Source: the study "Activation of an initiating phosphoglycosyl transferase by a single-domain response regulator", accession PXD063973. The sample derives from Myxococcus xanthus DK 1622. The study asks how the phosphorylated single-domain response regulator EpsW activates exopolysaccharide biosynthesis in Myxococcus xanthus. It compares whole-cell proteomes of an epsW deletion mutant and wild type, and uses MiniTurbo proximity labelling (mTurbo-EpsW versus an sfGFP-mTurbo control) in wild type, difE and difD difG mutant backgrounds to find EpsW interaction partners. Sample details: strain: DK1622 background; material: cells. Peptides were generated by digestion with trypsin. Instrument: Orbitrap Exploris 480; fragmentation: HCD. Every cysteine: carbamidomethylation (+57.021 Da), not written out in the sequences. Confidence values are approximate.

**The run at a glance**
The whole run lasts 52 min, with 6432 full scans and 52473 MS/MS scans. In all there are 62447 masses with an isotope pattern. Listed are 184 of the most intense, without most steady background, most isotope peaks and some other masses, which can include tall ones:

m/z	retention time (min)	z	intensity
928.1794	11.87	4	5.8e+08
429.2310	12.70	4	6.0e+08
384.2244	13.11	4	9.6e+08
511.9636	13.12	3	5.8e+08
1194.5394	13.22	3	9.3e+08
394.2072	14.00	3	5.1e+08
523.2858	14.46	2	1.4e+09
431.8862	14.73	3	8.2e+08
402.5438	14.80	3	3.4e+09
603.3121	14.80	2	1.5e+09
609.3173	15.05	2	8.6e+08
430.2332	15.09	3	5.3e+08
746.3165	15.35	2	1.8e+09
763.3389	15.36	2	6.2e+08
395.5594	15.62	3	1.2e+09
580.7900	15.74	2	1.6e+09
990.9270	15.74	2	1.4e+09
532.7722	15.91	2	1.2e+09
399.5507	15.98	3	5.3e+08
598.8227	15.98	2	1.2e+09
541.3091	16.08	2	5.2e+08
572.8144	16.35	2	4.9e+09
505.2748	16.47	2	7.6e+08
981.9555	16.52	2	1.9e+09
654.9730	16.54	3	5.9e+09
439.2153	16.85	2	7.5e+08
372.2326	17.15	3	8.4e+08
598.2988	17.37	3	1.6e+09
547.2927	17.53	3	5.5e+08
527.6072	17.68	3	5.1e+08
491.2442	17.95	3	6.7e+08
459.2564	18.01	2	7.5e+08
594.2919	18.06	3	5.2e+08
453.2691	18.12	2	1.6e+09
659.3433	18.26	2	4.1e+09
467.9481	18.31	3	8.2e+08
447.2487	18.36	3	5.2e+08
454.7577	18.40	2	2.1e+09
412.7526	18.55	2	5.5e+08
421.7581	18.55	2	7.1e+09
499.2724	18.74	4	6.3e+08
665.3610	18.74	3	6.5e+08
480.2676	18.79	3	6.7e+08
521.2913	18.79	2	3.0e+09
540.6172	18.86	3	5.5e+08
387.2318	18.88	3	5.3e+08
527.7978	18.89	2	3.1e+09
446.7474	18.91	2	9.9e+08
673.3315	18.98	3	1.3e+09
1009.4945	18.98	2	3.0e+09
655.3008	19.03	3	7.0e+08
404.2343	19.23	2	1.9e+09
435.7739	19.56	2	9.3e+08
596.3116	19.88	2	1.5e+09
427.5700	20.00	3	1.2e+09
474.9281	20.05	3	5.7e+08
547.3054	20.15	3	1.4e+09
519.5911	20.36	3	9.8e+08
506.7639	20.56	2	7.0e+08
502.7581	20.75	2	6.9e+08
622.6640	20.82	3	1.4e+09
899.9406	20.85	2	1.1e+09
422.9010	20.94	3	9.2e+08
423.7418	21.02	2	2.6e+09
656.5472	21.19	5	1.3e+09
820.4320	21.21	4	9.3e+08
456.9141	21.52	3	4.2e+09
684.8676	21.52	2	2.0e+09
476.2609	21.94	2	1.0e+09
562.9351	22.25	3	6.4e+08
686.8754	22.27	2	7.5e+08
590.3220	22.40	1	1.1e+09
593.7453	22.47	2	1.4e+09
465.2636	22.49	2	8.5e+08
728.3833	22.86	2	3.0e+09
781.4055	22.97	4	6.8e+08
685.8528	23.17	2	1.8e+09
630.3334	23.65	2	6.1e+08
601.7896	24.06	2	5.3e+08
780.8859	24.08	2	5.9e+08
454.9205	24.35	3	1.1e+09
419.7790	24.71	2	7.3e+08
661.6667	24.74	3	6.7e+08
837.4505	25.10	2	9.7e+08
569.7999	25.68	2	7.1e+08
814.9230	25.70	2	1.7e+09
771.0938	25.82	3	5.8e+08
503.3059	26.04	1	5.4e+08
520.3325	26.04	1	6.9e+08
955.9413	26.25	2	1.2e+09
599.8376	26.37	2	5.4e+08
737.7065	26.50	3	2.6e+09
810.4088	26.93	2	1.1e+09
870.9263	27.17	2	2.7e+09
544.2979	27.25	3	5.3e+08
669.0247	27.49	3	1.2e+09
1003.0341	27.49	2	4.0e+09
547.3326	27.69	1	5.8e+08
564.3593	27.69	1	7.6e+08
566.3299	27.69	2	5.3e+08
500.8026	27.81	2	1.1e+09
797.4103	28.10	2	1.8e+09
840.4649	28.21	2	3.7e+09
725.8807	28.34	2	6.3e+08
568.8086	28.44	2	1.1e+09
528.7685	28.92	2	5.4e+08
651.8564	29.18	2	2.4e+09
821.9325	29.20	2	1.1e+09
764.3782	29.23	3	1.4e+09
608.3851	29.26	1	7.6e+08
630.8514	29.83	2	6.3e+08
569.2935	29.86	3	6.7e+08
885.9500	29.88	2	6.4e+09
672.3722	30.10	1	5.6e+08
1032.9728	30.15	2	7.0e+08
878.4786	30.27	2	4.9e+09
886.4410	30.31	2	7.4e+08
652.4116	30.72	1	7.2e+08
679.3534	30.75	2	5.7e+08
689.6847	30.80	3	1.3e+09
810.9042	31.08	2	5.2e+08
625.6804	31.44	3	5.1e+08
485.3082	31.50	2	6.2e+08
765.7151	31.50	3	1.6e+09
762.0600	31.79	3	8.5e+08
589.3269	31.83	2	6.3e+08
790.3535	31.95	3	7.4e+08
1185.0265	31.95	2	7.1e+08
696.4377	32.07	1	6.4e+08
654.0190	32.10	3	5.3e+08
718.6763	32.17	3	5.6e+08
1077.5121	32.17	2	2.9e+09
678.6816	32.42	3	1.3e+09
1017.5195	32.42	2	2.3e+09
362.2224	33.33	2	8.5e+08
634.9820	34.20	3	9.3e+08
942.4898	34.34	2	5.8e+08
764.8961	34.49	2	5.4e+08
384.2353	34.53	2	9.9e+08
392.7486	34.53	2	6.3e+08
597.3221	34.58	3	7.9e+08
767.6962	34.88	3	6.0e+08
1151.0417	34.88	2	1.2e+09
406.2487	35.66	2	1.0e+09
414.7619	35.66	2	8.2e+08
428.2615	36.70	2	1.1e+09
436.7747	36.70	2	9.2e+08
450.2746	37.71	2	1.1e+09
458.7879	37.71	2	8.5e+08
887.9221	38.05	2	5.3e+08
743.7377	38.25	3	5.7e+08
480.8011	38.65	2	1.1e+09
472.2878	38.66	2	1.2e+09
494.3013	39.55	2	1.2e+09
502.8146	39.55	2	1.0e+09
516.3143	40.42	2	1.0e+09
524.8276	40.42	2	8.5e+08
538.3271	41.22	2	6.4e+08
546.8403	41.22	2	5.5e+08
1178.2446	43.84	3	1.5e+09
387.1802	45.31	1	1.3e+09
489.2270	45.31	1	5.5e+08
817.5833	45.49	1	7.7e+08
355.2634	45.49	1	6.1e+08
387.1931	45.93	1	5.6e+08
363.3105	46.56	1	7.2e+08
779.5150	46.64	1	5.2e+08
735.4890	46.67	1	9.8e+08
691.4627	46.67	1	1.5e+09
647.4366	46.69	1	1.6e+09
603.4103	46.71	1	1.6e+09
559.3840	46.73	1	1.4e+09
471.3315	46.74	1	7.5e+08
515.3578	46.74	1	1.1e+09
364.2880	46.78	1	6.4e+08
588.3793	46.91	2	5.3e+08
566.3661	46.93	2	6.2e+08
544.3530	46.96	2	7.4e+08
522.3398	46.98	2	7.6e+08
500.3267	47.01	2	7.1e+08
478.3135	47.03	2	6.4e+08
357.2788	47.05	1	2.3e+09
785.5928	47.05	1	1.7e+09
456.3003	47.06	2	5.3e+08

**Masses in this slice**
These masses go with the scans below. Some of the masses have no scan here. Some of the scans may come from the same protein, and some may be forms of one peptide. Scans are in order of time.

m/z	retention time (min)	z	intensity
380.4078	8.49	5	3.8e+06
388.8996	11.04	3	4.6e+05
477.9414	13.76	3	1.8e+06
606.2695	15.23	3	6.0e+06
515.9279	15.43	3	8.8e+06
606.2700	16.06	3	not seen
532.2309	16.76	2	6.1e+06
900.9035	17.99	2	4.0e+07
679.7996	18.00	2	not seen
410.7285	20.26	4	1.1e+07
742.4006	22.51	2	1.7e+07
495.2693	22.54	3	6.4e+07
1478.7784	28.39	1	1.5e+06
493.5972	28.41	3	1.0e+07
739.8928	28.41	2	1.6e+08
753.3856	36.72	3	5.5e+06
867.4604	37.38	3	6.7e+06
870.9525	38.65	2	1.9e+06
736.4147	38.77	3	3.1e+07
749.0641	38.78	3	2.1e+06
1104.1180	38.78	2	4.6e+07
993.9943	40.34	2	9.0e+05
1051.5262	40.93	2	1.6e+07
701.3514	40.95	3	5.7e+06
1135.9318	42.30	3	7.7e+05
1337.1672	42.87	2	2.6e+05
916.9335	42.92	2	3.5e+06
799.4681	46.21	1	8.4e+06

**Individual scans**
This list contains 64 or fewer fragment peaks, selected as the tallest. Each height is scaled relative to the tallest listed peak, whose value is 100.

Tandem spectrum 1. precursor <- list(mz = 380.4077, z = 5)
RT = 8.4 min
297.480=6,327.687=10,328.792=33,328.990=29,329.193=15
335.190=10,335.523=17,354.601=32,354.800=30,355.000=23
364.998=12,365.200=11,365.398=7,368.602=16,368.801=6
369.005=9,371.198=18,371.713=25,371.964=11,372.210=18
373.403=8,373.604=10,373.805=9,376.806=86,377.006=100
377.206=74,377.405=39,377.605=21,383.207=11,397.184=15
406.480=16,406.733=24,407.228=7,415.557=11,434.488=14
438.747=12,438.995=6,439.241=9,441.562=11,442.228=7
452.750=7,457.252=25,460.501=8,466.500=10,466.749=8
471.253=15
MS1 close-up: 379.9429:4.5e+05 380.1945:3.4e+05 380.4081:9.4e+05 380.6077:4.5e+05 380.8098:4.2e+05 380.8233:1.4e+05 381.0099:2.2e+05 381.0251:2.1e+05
Fragment annotation: none
Possible peptides: no peptide assigned

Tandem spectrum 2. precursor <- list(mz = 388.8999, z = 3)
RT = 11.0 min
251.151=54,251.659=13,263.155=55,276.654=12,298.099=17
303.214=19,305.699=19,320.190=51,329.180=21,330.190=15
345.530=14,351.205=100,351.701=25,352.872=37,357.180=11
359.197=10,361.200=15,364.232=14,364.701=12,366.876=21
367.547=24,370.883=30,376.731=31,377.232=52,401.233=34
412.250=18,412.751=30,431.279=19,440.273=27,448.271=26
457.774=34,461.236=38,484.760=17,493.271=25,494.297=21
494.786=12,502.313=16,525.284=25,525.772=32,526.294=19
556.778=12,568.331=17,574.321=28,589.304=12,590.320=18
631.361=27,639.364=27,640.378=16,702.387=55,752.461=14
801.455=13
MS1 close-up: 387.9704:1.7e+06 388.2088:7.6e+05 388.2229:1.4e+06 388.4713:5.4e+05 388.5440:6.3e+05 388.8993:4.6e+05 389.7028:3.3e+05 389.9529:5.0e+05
Fragment annotation: 303.214 y2, 431.279 y3, 502.313 y4, 251.659 y4++, 631.361 y5, 702.387 y6, 351.701 y6++, 801.455 y7, 401.233 y7++, 457.774 y8++, 526.294 y9++, 351.205 y9+++, 251.151 b2, 364.232 b3
Possible peptides: {"LHIVAEAQKR": "high, 99%"}

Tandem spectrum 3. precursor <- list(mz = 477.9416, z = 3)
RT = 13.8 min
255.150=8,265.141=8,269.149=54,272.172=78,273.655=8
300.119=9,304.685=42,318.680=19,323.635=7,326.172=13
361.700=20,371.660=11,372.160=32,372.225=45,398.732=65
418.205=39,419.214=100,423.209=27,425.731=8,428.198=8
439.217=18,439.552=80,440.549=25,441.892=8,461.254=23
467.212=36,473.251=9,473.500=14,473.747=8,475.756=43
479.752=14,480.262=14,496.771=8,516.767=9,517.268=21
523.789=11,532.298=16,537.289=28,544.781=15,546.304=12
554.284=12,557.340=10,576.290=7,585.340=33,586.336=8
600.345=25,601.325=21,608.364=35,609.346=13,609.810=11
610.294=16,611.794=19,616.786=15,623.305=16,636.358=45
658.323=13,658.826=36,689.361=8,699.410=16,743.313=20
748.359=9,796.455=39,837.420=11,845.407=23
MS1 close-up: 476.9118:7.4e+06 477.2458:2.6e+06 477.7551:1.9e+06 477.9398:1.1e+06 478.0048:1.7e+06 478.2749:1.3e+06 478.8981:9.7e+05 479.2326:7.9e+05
Fragment annotation: 372.225 y4, 699.410 y7, 796.455 y8, 398.732 y8++, 480.262 b4, 537.289 b5, 269.149 b5++, 636.358 b6, 318.680 b6++, 608.364 a6, 326.172 int. PVE
Possible peptides: {"RVSHGVPVEVPAGK": "fairly high, 90%"}
Likely also present: RVVTEHDILPSDKGDAR (4+, m/z 477.75): 418.205 y4, 748.359 y7, 837.420 b7, 845.407 y8

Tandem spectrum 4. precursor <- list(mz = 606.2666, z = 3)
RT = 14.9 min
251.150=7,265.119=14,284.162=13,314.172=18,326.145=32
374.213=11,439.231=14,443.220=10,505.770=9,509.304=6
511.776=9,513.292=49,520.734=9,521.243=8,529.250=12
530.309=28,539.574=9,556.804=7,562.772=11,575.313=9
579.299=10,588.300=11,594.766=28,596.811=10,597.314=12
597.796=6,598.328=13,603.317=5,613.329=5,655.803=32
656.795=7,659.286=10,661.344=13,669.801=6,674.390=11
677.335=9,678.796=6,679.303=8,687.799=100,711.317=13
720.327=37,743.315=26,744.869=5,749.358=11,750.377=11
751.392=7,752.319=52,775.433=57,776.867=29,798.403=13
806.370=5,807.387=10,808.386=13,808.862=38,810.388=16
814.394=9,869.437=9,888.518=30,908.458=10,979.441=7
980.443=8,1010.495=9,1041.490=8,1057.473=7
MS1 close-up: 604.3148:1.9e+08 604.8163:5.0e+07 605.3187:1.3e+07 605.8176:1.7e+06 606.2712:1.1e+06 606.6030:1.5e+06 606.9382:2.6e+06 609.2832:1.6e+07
Fragment annotation: 374.213 y3, 530.309 y5, 661.344 y6, 798.403 y7, 869.437 y8, 1041.490 y10, 521.243 y10++, 594.766 y11++, 659.286 y12++, 687.799 y13++, 752.319 y14++, 808.862 y15++, 539.574 y15+++, 314.172 b3, 655.803 y13-CH4SO++, 678.796 y13-H2O++, 743.315 y14-H2O++, 776.867 y15-CH4SO++, 679.303 y13-H2O++ M+1
Possible peptides: {"AEIEGEM[Oxidation]GDAHMGVQAR": "fairly high, 90%"}

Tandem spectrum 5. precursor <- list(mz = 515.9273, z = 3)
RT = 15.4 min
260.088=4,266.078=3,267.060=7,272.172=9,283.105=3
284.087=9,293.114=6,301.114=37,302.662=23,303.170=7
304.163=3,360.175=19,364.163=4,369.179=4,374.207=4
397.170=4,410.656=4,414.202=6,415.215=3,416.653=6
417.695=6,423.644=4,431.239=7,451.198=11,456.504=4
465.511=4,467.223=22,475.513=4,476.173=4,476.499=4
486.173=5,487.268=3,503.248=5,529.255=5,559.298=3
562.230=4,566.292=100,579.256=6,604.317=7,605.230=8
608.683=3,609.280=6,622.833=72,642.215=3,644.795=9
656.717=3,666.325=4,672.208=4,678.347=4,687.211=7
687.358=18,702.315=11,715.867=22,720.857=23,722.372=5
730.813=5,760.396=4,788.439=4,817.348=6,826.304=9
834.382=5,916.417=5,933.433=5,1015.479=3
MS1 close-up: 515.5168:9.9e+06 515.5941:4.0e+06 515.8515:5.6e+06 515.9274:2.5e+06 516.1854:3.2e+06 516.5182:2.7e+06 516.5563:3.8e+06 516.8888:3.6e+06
Fragment annotation: none
Possible peptides: none found

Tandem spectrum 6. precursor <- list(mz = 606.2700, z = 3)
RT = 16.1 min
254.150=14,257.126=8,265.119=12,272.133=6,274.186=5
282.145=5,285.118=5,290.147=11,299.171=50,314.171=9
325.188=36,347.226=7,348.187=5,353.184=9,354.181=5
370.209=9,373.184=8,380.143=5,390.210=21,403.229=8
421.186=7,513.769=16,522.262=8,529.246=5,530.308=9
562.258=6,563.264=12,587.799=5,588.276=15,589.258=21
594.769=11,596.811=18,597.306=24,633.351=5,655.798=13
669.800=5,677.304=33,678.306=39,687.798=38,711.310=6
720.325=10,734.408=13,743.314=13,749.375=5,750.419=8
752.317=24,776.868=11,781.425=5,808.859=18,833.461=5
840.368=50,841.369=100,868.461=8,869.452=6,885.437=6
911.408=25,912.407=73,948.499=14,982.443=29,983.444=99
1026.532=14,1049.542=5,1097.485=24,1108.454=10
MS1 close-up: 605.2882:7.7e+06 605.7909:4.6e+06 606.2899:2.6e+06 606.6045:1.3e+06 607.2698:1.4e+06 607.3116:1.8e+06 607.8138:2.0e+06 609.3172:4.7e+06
Same precursor as scan 4. A modification may sit on another residue here, which would move the fragments between the two sites. The peaks in common include that scan's b3, y5, y11++, y13++, y14++ and y15++.
Fragment annotation: 530.308 y5, 885.437 y8, 529.246 y10++, 594.769 y11++, 687.798 y13++, 752.317 y14++, 808.859 y15++, 314.171 b3, 982.443 y9-H2O, 983.444 y9-NH3, 655.798 y13-CH4SO++, 720.325 y14-CH4SO++, 743.314 y14-H2O++, 776.868 y15-CH4SO++
Possible peptides: {"AEIEGEMGDAHM[Oxidation]GVQAR": "medium, 80%", "AELEGEM[Oxidation]GDAHMGVQAR": "very low, 5%"}
Likely also present: LNAAYNCIDR (2+, m/z 605.29): 290.147 y2, 299.171 b3, 370.209 b4, 403.229 y3, 563.264 y4, 677.304 y5, 840.368 y6, 911.408 y7

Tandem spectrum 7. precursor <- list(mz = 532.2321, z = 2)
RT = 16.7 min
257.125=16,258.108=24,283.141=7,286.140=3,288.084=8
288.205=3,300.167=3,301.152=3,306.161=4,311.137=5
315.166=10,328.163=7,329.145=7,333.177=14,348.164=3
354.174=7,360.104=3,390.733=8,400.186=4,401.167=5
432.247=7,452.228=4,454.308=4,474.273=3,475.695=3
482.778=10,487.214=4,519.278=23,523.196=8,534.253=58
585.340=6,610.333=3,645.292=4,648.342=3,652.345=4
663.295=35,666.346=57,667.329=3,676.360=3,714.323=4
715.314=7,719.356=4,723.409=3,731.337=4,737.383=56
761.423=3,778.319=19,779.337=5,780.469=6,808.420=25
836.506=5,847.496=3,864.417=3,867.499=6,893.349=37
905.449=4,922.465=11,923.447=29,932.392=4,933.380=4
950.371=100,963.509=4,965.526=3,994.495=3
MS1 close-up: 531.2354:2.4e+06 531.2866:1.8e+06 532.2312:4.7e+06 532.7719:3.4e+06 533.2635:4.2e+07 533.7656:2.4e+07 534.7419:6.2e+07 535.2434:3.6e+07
Fragment annotation: 306.161 y2, 534.253 y4, 663.295 y5, 778.319 y6, 893.349 y7, 950.371 y8, 286.140 b3, 401.167 b4, 288.084 int. GN[Deamidated]D, 360.104 int. N[Deamidated]DE
Possible peptides: {"LGN[Deamidated]DEPMMR": "high, 99%"}

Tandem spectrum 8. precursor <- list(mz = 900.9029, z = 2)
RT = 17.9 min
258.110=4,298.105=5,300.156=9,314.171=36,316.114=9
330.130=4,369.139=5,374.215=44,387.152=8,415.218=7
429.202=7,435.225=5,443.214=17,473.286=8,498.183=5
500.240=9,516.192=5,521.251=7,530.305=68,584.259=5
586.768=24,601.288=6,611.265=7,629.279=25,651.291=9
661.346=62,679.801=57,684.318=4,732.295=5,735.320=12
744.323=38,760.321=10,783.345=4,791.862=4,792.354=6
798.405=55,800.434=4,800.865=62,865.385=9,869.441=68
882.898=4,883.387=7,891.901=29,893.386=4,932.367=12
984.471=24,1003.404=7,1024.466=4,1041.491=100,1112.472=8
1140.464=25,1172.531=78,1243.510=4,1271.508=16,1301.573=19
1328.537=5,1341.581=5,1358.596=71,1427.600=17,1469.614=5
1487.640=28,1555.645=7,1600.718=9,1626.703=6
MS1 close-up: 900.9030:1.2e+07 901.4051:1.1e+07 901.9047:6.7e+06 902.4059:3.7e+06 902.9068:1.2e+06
Fragment annotation: 374.215 y3, 473.286 y4, 530.305 y5, 661.346 y6, 798.405 y7, 869.441 y8, 435.225 y8++, 984.471 y9, 1041.491 y10, 521.251 y10++, 1172.531 y11, 586.768 y11++, 1301.573 y12, 651.291 y12++, 1358.596 y13, 679.801 y13++, 1487.640 y14, 744.323 y14++, 1600.718 y15, 800.865 y15++, 865.385 y16++, 314.171 b3, 443.214 b4, 500.240 b5, 629.279 b6, 760.321 b7, 932.367 b9, 1003.404 b10, 1140.464 b11, 1271.508 b12, 1328.537 b13, 1427.600 b14, 1555.645 b15, 1626.703 b16, 1024.466 y10-NH3, 1341.581 y13-NH3, 735.320 y14-H2O++, 791.862 y15-H2O++, 792.354 y15-NH3++, 611.265 b6-H2O, 415.218 a4, 601.288 a6, 1112.472 a11, 1243.510 a12, 891.901 p-H2O++, 298.105 int. EGE-H2O, 300.156 int. LEG, 316.114 int. EGE, 429.202 int. ELEG
Possible peptides: {"AELEGEMGDAHMGVQAR": "medium, 80%", "AEIEGEMGDAHMGVQAR": "very low, 15%"}
Leucine and isoleucine cannot be told apart here.

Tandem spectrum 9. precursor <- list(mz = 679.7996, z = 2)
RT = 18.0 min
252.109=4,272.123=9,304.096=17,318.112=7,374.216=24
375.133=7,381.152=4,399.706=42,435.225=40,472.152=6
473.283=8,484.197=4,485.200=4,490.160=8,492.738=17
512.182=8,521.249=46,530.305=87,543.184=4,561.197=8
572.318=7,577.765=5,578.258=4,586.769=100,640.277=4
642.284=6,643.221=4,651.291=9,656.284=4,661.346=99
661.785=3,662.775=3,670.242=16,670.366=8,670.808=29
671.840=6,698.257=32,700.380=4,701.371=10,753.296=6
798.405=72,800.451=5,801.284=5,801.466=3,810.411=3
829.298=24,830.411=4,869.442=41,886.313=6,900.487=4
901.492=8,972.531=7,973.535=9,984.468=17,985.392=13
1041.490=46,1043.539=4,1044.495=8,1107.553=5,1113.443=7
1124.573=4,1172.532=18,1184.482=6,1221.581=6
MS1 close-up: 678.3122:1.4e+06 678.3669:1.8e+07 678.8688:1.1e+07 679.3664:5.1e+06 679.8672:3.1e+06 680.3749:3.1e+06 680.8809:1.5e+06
Relative to scan 4, the neutral mass is about 458.19 Da lighter. Shared peaks include scan 4's y3, y5, y6, y7, y8, y10 and y10++.
Fragment annotation: 374.216 y3, 473.283 y4, 530.305 y5, 661.346 y6, 798.405 y7, 399.706 y7++, 869.442 y8, 435.225 y8++, 984.468 y9, 492.738 y9++, 1041.490 y10, 521.249 y10++, 1172.532 y11, 586.769 y11++, 651.291 y12++, 318.112 b3, 375.133 b4, 490.160 b5, 561.197 b6, 698.257 b7, 829.298 b8, 886.313 b9, 985.392 b10, 1113.443 b11, 1184.482 b12, 577.765 y11-H2O++, 578.258 y11-NH3++, 642.284 y12-H2O++, 472.152 b5-H2O, 543.184 b6-H2O, 484.197 b10-H2O++, 304.096 int. MGD, 381.152 int. GDAH
Possible peptides: {"GEMGDAHMGVQAR": "high, 99%"}

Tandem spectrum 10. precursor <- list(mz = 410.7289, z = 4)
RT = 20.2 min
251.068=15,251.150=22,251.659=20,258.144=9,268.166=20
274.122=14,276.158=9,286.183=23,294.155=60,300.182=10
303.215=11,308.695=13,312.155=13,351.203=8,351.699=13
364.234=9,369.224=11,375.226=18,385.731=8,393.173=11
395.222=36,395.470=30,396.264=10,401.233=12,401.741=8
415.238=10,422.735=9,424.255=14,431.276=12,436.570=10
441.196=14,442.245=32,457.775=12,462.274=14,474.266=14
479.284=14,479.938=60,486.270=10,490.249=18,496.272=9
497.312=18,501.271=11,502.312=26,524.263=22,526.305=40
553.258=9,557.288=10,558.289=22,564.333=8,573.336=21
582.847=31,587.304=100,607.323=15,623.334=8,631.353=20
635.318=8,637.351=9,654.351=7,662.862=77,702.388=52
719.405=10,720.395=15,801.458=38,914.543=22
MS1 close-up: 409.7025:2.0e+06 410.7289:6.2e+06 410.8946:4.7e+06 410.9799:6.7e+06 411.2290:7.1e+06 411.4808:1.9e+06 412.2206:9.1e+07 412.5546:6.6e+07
Relative to scan 2, the neutral mass is about 475.21 Da heavier. The peaks in common include that scan's y5, y6, y6++, y7, y7++, y8++, y9++ and y9+++.
Fragment annotation: 303.215 y2, 431.276 y3, 502.312 y4, 251.659 y4++, 631.353 y5, 702.388 y6, 351.699 y6++, 801.458 y7, 401.233 y7++, 914.543 y8, 457.775 y8++, 526.305 y9++, 351.203 y9+++, 582.847 y10++, 662.862 y11++, 442.245 y11+++, 719.405 y12++, 479.938 y12+++, 654.351 y11-NH3++, 496.272 b9-H2O++, 251.150 int. LH, 274.122 int. LC, 364.234 int. LHI, 524.263 int. LCLH
Possible peptides: {"TTLCLHIVAEAQKR": "high, 99%"}
Likely also present: TKPGLFPDVEK (3+, m/z 410.90): 276.158 y2, 375.226 y3, 490.249 y4, 497.312 b5, 587.304 y5

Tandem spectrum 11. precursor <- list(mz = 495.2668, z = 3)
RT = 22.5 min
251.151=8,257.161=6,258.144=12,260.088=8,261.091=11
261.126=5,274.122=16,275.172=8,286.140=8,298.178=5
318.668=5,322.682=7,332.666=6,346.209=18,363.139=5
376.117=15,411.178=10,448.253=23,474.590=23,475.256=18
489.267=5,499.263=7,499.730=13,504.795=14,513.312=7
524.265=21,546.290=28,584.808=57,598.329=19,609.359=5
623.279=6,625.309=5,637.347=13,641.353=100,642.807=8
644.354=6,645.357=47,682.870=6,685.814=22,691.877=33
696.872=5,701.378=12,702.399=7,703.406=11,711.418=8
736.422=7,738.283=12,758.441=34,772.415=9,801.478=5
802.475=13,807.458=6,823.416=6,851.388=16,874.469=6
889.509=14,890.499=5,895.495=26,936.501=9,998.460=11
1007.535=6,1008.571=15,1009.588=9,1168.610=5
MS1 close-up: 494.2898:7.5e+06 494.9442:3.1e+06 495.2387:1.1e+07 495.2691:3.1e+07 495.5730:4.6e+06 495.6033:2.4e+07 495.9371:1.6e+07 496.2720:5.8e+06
Compared with scan 10, this peptide measures about 156.11 Da lighter. Shifted by that mass: scan 10's y3 to 275.172 (y2 here), y4 to 346.209 (y3 here), y5 to 475.256 (y4 here), y6 to 546.290 (y5 here), y7 to 645.357 (y6 here).
Fragment annotation: 275.172 y2, 346.209 y3, 475.256 y4, 546.290 y5, 645.357 y6, 758.441 y7, 895.495 y8, 448.253 y8++, 1008.571 y9, 504.795 y9++, 1168.610 y10, 584.808 y10++, 641.353 y11++, 691.877 y12++, 257.161 y2-H2O, 258.144 y2-NH3, 682.870 y12-H2O++, 298.178 b3-H2O, 489.267 p-H2O+++, 251.151 int. LH, 274.122 int. LC, 411.178 int. CLH, 524.265 int. LCLH
Possible peptides: {"TTLCLHIVAEAQK": "fairly high, 90%"}

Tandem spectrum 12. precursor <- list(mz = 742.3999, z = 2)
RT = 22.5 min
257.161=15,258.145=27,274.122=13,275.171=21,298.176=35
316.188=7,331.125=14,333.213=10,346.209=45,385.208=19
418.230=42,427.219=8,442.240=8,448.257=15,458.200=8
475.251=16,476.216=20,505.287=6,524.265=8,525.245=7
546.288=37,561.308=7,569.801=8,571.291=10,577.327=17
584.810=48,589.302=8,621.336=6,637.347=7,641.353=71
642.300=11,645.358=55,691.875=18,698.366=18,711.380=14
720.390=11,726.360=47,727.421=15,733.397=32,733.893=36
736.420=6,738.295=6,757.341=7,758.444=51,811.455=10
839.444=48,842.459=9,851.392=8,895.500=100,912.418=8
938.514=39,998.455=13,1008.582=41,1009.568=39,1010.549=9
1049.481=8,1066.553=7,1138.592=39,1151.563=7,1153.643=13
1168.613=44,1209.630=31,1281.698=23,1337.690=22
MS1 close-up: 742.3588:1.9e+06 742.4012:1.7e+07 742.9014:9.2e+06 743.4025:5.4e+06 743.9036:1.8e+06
The same neutral mass as scan 11, at another charge and at about the same time. Recurring here: that scan's y7, y8, y8++, y9, y10, y10++, y11++ and y12++.
Fragment annotation: 275.171 y2, 346.209 y3, 475.251 y4, 546.288 y5, 645.358 y6, 758.444 y7, 895.500 y8, 448.257 y8++, 1008.582 y9, 1168.613 y10, 584.810 y10++, 1281.698 y11, 641.353 y11++, 691.875 y12++, 316.188 b3, 476.216 b4, 589.302 b5, 726.360 b6, 839.444 b7, 938.514 b8, 1138.592 b10, 569.801 b10++, 1209.630 b11, 1337.690 b12, 257.161 y2-H2O, 258.145 y2-NH3, 298.176 b3-H2O, 571.291 b5-H2O, 561.308 a5, 698.366 a6, 811.455 a7, 733.397 p-H2O++, 733.893 p-NH3++, 274.122 int. LC, 524.265 int. LCLH
Possible peptides: {"TTLCLHIVAEAQK": "high, 99%"}

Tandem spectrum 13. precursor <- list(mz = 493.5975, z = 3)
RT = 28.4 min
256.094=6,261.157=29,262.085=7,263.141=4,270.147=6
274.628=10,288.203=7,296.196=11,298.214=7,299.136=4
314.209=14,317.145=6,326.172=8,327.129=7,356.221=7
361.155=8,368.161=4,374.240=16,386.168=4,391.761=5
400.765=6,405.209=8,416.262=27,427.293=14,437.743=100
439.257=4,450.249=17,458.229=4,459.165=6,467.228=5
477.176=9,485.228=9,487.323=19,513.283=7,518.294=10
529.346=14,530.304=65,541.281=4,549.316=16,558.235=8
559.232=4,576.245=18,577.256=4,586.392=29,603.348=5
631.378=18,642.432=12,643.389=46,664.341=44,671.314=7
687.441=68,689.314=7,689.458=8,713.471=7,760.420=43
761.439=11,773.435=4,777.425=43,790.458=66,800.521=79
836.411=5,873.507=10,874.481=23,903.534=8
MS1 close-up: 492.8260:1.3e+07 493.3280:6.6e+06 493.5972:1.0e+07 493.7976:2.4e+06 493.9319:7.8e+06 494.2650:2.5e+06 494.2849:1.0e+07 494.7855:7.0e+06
Fragment annotation: 288.203 y2, 416.262 y3, 530.304 y4, 643.389 y5, 790.458 y6, 903.534 y7, 317.145 b3, 477.176 b4, 576.245 b5, 513.283 y4-NH3, 773.435 y6-NH3, 299.136 b3-H2O, 459.165 b4-H2O, 558.235 b5-H2O, 671.314 b6-H2O, 361.155 int. TCV
Possible peptides: {"SQTCVIFINQIR": "high, 99%"}
Likely also present: LPLDVGAFR (2+, m/z 494.28): 439.257 b4, 450.249 y4, 549.316 y5, 664.341 y6, 777.425 y7, 874.481 y8

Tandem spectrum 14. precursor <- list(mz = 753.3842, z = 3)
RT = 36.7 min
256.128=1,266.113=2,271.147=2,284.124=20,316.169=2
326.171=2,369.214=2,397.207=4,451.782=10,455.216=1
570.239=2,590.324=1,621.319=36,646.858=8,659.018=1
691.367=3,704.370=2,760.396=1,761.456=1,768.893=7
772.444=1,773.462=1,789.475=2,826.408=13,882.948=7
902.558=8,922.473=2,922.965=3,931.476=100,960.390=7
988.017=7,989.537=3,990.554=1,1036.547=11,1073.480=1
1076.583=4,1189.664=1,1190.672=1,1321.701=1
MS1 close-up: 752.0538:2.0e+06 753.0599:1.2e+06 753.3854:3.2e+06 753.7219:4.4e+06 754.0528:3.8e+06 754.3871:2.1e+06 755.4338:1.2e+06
Fragment annotation: 789.475 y6, 902.558 y7, 451.782 y7++, 646.858 y10++, 704.370 y11++, 768.893 y12++, 826.408 y13++, 882.948 y14++, 931.476 y15++, 988.017 y16++, 659.018 y16+++, 1036.547 y17++, 691.367 y17+++, 284.124 b3, 397.207 b4, 772.444 y6-NH3, 922.473 y15-H2O++, 922.965 y15-NH3++, 266.113 b3-H2O, 256.128 a3, 369.214 a4, 326.171 int. PLD, 455.216 int. PLDE, 570.239 int. PLDED
Possible peptides: {"DAPLPLDEDQFDIPTFLRR": "high, 99%"}

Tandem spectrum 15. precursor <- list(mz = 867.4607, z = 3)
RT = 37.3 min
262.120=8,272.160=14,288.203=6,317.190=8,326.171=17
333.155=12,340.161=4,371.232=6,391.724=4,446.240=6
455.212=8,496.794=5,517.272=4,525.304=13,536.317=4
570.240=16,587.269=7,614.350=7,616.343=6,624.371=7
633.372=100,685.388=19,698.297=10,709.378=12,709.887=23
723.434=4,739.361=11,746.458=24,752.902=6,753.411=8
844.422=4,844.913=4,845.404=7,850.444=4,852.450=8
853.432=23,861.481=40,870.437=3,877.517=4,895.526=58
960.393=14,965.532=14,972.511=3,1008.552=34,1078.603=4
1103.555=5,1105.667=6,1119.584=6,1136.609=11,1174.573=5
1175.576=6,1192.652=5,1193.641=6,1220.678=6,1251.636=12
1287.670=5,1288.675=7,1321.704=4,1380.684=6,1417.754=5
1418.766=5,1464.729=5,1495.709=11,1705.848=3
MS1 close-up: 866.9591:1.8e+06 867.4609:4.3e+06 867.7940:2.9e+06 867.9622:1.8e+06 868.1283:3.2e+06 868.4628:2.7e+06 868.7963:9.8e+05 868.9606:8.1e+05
Fragment annotation: 288.203 y2, 536.317 y4, 633.372 y5, 317.190 y5++, 746.458 y6, 861.481 y7, 1008.552 y8, 1136.609 y9, 1251.636 y10, 1380.684 y11, 1495.709 y12, 1705.848 y14, 853.432 y14++, 272.160 b3, 371.232 b4, 614.350 b6, 685.388 b7, 391.724 b8++, 895.526 b9, 496.794 b10++, 1105.667 b11, 1220.678 b12, 870.437 b16++, 616.343 y5-NH3, 1119.584 y9-NH3, 739.361 y12-H2O++, 844.422 y14-H2O++, 844.913 y14-NH3++, 877.517 b9-H2O, 326.171 int. PLD, 455.212 int. PLDE, 570.240 int. PLDED, 698.297 int. PLDEDQ
Possible peptides: {"TAVVKDAPLPLDEDQFDIPTFLR": "high, 99%"}

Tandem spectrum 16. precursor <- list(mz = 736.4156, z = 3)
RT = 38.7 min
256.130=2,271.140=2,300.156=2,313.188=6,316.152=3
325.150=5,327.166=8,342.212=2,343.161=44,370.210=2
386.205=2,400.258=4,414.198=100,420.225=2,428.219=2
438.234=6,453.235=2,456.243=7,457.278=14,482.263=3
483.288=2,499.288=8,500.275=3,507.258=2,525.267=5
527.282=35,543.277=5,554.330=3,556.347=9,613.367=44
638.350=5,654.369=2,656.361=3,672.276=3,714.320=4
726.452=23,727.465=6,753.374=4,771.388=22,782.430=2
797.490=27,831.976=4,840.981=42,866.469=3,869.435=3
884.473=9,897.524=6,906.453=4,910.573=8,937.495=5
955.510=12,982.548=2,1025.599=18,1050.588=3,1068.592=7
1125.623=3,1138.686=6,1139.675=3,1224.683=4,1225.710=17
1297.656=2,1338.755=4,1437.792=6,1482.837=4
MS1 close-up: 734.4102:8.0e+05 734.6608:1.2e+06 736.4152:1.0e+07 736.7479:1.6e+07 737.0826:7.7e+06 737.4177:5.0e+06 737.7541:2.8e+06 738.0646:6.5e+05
Fragment annotation: 400.258 y4, 457.278 y5, 556.347 y6, 613.367 y7, 726.452 y8, 797.490 y9, 910.573 y10, 1025.599 y11, 1138.686 y12, 1225.710 y13, 840.981 y18++, 897.524 y19++, 343.161 b3, 414.198 b4, 527.282 b5, 869.435 b9, 1297.656 b13, 831.976 y18-H2O++, 325.150 b3-H2O, 386.205 a4, 499.288 a5, 256.130 int. PTG, 271.140 int. GVGG, 300.156 int. DIA, 313.188 int. QAI, 316.152 int. SLD, 456.243 int. PTGSI, 543.277 int. PTGSIS
Possible peptides: {"DVQAIPTGSISLDIALGVGGVPK": "high, 99%"}

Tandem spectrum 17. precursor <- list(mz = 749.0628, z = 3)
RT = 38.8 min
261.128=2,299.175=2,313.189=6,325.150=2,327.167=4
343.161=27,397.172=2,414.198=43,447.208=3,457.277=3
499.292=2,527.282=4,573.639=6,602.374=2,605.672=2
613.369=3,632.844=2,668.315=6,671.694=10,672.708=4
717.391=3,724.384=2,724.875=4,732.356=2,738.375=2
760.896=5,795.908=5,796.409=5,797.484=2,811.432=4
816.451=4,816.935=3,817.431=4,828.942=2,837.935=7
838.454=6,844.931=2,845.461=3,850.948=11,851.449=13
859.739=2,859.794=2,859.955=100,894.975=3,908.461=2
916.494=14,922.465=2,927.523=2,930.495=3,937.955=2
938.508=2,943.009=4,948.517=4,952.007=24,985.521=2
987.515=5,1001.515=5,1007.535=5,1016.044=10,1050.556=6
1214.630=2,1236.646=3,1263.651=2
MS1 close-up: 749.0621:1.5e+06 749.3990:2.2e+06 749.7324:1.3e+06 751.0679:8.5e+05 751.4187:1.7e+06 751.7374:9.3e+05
Fragment annotation: 457.277 y5, 613.369 y7, 797.484 y9, 1263.651 y13, 760.896 y16++, 811.432 y17++, 859.955 y18++, 916.494 y19++, 952.007 y20++, 1016.044 y21++, 343.161 b3, 414.198 b4, 527.282 b5, 850.948 y18-H2O++, 851.449 y18-NH3++, 943.009 y20-H2O++, 1007.535 y21-NH3++, 325.150 b3-H2O, 397.172 b4-NH3, 313.189 int. QAI
Possible peptides: {"DVQAIPTGSISLDIALGVGGVPK plus a calcium ion in place of two protons (+37.947 Da), site not determined": "low, 40%"}

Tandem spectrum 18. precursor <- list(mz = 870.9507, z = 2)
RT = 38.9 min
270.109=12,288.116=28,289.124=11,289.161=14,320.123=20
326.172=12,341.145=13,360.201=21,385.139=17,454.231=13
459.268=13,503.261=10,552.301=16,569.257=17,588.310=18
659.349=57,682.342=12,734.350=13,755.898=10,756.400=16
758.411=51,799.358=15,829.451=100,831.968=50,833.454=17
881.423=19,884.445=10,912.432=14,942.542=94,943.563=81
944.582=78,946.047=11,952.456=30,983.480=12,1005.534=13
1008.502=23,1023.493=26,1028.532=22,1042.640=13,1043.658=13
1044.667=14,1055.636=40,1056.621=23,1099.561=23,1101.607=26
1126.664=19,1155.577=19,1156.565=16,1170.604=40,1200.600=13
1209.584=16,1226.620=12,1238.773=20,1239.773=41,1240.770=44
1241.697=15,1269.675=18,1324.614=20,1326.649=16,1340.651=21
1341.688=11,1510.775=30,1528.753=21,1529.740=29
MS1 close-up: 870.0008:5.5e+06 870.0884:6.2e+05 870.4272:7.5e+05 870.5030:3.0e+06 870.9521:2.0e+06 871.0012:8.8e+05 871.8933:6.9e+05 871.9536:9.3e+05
Fragment annotation: 289.161 y3, 360.201 y4, 459.268 y5, 588.310 y6, 659.349 y7, 758.411 y8, 829.451 y9, 942.542 y10, 1055.636 y11, 1126.664 y12, 1241.697 y13, 1510.775 y16, 755.898 y16++, 799.358 b8, 912.432 b9, 983.480 b10, 270.109 int. GPD, 385.139 int. GPDD, 756.400 y16++ M+1
Possible peptides: {"VMGPDDALLAVAEVAGGR": "high, 99%"}

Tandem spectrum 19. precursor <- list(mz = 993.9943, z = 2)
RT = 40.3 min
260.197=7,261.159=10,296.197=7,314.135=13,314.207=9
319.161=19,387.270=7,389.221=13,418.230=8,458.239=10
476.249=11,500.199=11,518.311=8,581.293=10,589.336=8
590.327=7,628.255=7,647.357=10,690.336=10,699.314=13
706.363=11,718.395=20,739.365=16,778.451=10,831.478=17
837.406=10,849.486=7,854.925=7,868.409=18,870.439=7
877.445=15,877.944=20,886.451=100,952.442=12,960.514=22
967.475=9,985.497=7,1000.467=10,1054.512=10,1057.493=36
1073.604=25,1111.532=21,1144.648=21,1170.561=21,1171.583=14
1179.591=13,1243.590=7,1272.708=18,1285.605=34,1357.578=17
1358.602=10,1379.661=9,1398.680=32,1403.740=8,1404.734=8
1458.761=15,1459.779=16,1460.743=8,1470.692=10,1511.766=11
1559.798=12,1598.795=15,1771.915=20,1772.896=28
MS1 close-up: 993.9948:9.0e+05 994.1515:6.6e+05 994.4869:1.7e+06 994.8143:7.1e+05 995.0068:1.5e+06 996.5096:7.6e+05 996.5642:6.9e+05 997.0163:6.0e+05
Fragment annotation: 387.270 y3, 518.311 y4, 647.357 y5, 718.395 y6, 831.478 y7, 960.514 y8, 1073.604 y9, 1144.648 y10, 1272.708 y11, 1458.761 y13, 1559.798 y14, 1771.915 y16, 886.451 y16++, 877.445 y16-H2O++, 877.944 y16-NH3++, 985.497 p-NH3++, 314.135 int. PDT, 500.199 int. PDTGE, 628.255 int. PDTGEQ
Possible peptides: {"SQPDTGEQALEIAEMLVR": "high, 99%"}

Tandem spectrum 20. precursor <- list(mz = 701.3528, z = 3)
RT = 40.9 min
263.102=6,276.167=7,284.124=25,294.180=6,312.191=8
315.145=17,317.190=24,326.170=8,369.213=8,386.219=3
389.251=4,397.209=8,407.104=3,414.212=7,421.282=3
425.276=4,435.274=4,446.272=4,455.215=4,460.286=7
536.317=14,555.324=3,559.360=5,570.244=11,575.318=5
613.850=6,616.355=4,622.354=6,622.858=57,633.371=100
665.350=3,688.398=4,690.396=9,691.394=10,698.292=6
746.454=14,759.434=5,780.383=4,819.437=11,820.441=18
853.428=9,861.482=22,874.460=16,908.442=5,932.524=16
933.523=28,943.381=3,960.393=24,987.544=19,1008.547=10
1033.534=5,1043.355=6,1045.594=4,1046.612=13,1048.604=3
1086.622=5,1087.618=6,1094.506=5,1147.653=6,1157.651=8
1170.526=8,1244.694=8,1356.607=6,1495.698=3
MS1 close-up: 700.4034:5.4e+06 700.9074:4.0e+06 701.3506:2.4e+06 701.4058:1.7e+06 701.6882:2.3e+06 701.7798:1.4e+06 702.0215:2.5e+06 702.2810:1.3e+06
Against scan 14, this peptide measures about 156.09 Da lighter. The peaks in common include scan 14's b3 and b4. Moved by the same mass, divided by the ion's charge: scan 14's y6 to 633.371 (y5 here), y7 to 746.454 (y6 here), y15++ to 853.428 (y14++ here).
Fragment annotation: 435.274 y3, 536.317 y4, 633.371 y5, 317.190 y5++, 746.454 y6, 861.482 y7, 1008.547 y8, 1495.698 y12, 853.428 y14++, 284.124 b3, 397.209 b4, 1094.506 b10, 1356.607 b12, 616.355 y5-NH3, 369.213 a4, 294.180 int. IPT-H2O, 312.191 int. IPT, 326.170 int. PLD, 421.282 int. PLPL, 455.215 int. PLDE, 570.244 int. PLDED, 665.350 int. PLPLDE
Possible peptides: {"DAPLPLDEDQFDIPTFLR": "high, 99%"}
Likely also present: GVPTILEMVALTR (2+, m/z 700.40): 276.167 y2, 389.251 y3, 460.286 y4, 559.360 y5, 690.396 y6, 819.437 y7, 932.524 y8

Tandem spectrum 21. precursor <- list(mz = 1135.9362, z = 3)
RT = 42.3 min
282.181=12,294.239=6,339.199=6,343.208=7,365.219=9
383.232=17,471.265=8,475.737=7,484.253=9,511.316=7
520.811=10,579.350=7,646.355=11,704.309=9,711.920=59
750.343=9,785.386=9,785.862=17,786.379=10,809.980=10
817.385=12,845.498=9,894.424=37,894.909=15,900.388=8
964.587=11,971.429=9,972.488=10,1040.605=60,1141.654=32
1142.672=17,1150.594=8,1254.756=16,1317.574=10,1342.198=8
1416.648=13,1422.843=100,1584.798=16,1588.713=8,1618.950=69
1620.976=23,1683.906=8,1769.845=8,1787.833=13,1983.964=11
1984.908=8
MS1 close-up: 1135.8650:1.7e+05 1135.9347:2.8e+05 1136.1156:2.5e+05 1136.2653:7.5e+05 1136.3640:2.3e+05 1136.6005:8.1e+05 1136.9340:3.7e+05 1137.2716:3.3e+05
Fragment annotation: 646.355 y6, 1040.605 y10, 520.811 y10++, 1141.654 y11, 1254.756 y12, 1422.843 y14, 711.920 y14++, 1618.950 y16, 809.980 y16++, 845.498 y17++, 704.309 b7, 817.385 b8, 1317.574 b13, 1416.648 b14, 1588.713 b16, 1787.833 b18, 1983.964 b20, 1769.845 b18-H2O, 282.181 int. PAL, 365.219 int. APVP, 383.232 int. PALT, 579.350 int. PVPALT
Possible peptides: {"LGSETDTLDAEGQVTAQAPVPALTPALIESALAR": "fairly high, 90%"}

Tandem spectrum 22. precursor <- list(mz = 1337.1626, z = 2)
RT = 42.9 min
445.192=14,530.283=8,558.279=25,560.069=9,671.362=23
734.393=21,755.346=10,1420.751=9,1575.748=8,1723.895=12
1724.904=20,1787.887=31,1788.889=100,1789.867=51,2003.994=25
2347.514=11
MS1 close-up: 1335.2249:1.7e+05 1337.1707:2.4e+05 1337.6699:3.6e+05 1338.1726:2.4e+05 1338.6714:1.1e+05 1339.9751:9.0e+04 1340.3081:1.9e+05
Fragment annotation: 734.393 y6, 1787.887 y16, 445.192 b4, 558.279 b5, 671.362 b6, 1723.895 y16-CH4SO, 530.283 a5, 1724.904 y16-CH4SO M+1
Possible peptides: {"TDDLLLSQPDTGEQALEIAEM[Oxidation]LVR": "low, 60%"}

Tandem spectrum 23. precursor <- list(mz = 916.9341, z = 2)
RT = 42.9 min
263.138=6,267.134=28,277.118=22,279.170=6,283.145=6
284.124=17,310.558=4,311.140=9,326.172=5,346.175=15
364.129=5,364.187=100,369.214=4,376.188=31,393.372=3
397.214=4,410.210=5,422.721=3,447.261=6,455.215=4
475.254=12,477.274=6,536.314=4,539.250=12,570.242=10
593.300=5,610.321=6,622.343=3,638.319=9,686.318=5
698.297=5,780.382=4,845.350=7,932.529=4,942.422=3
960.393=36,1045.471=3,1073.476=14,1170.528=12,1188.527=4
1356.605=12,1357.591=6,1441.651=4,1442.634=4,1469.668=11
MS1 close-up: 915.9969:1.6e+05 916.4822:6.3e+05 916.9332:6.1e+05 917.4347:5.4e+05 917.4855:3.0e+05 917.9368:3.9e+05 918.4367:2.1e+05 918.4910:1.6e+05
Relative to scan 20, the neutral mass is about 269.18 Da lighter. Recurring here: scan 20's b3, b4 and b12. Moved by the same mass: scan 20's y4 to 267.134 (y2 here), y5 to 364.187 (y3 here), y6 to 477.274 (y4 here).
Fragment annotation: 267.134 y2, 364.187 y3, 477.274 y4, 284.124 b3, 397.214 b4, 1356.605 b12, 1469.668 b13, 346.175 y3-H2O, 369.214 a4, 326.172 int. PLD, 376.188 int. FDI, 455.215 int. PLDE, 570.242 int. PLDED, 698.297 int. PLDEDQ
Possible peptides: {"DAPLPLDEDQFDIPTF": "fairly high, 85%"}

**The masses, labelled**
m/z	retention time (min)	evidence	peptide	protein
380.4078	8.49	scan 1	unlabelled	-
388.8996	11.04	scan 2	LHIVAEAQKR	recA2
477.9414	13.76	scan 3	RVSHGVPVEVPAGK	truB
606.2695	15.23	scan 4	AEIEGEM[Oxidation]GDAHMGVQAR	recA2 (or a close relative)
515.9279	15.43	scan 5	unlabelled	-
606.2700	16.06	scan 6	AEIEGEMGDAHM[Oxidation]GVQAR (site uncertain)	recA2 (or a close relative)
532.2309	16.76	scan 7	LGN[Deamidated]DEPMMR	recA2
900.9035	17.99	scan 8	AELEGEMGDAHMGVQAR (I or L uncertain)	recA2 (or a close relative)
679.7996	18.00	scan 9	GEMGDAHMGVQAR	recA2 (or a close relative)
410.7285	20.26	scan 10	TTLCLHIVAEAQKR	recA2
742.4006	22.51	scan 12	TTLCLHIVAEAQK	recA2
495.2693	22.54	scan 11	TTLCLHIVAEAQK	recA2
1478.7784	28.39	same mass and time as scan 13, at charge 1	SQTCVIFINQIR	recA2
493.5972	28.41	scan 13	SQTCVIFINQIR	recA2
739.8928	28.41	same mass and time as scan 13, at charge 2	SQTCVIFINQIR	recA2
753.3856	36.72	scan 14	DAPLPLDEDQFDIPTFLRR	ftsZ
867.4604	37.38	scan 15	TAVVKDAPLPLDEDQFDIPTFLR	ftsZ
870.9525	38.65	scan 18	VMGPDDALLAVAEVAGGR	truB
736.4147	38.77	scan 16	DVQAIPTGSISLDIALGVGGVPK	recA2
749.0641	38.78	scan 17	DVQAIPTGSISLDIALGVGGVPK plus a calcium ion in place of two protons (+37.947 Da), site not determined (only a guess)	recA2, if the peptide is right
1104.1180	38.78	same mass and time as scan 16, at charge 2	DVQAIPTGSISLDIALGVGGVPK	recA2
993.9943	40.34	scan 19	SQPDTGEQALEIAEMLVR	recA2
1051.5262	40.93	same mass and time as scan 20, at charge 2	DAPLPLDEDQFDIPTFLR	ftsZ
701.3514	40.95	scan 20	DAPLPLDEDQFDIPTFLR	ftsZ
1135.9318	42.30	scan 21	LGSETDTLDAEGQVTAQAPVPALTPALIESALAR	truB
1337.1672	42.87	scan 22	TDDLLLSQPDTGEQALEIAEM[Oxidation]LVR (uncertain)	recA2, if the peptide is right
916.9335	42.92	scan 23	DAPLPLDEDQFDIPTF	ftsZ
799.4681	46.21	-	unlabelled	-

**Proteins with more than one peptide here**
- Scans 2, 4, 6, 7, 8, 9, 10, 11, 12, 13, 16 and 19: 10 peptides of Protein RecA 2 (recA2, P48292). These scans cover residues 30-61, 76-89, 120-137, 156-172 and 188-199 of its 358 residues. 3 of the peptides could also come from a close relative. Scans 17 and 22 may belong here too.
- Scans 3, 18 and 21: 3 peptides of tRNA pseudouridine synthase B (truB, Q1DAM3). These scans cover residues 72-105, 245-258 and 264-281 of its 289 residues.
- Scans 14, 15, 20 and 23: 4 peptides of Cell division protein FtsZ (ftsZ, Q1D0T7). These scans cover residues 375-398 of its 405 residues.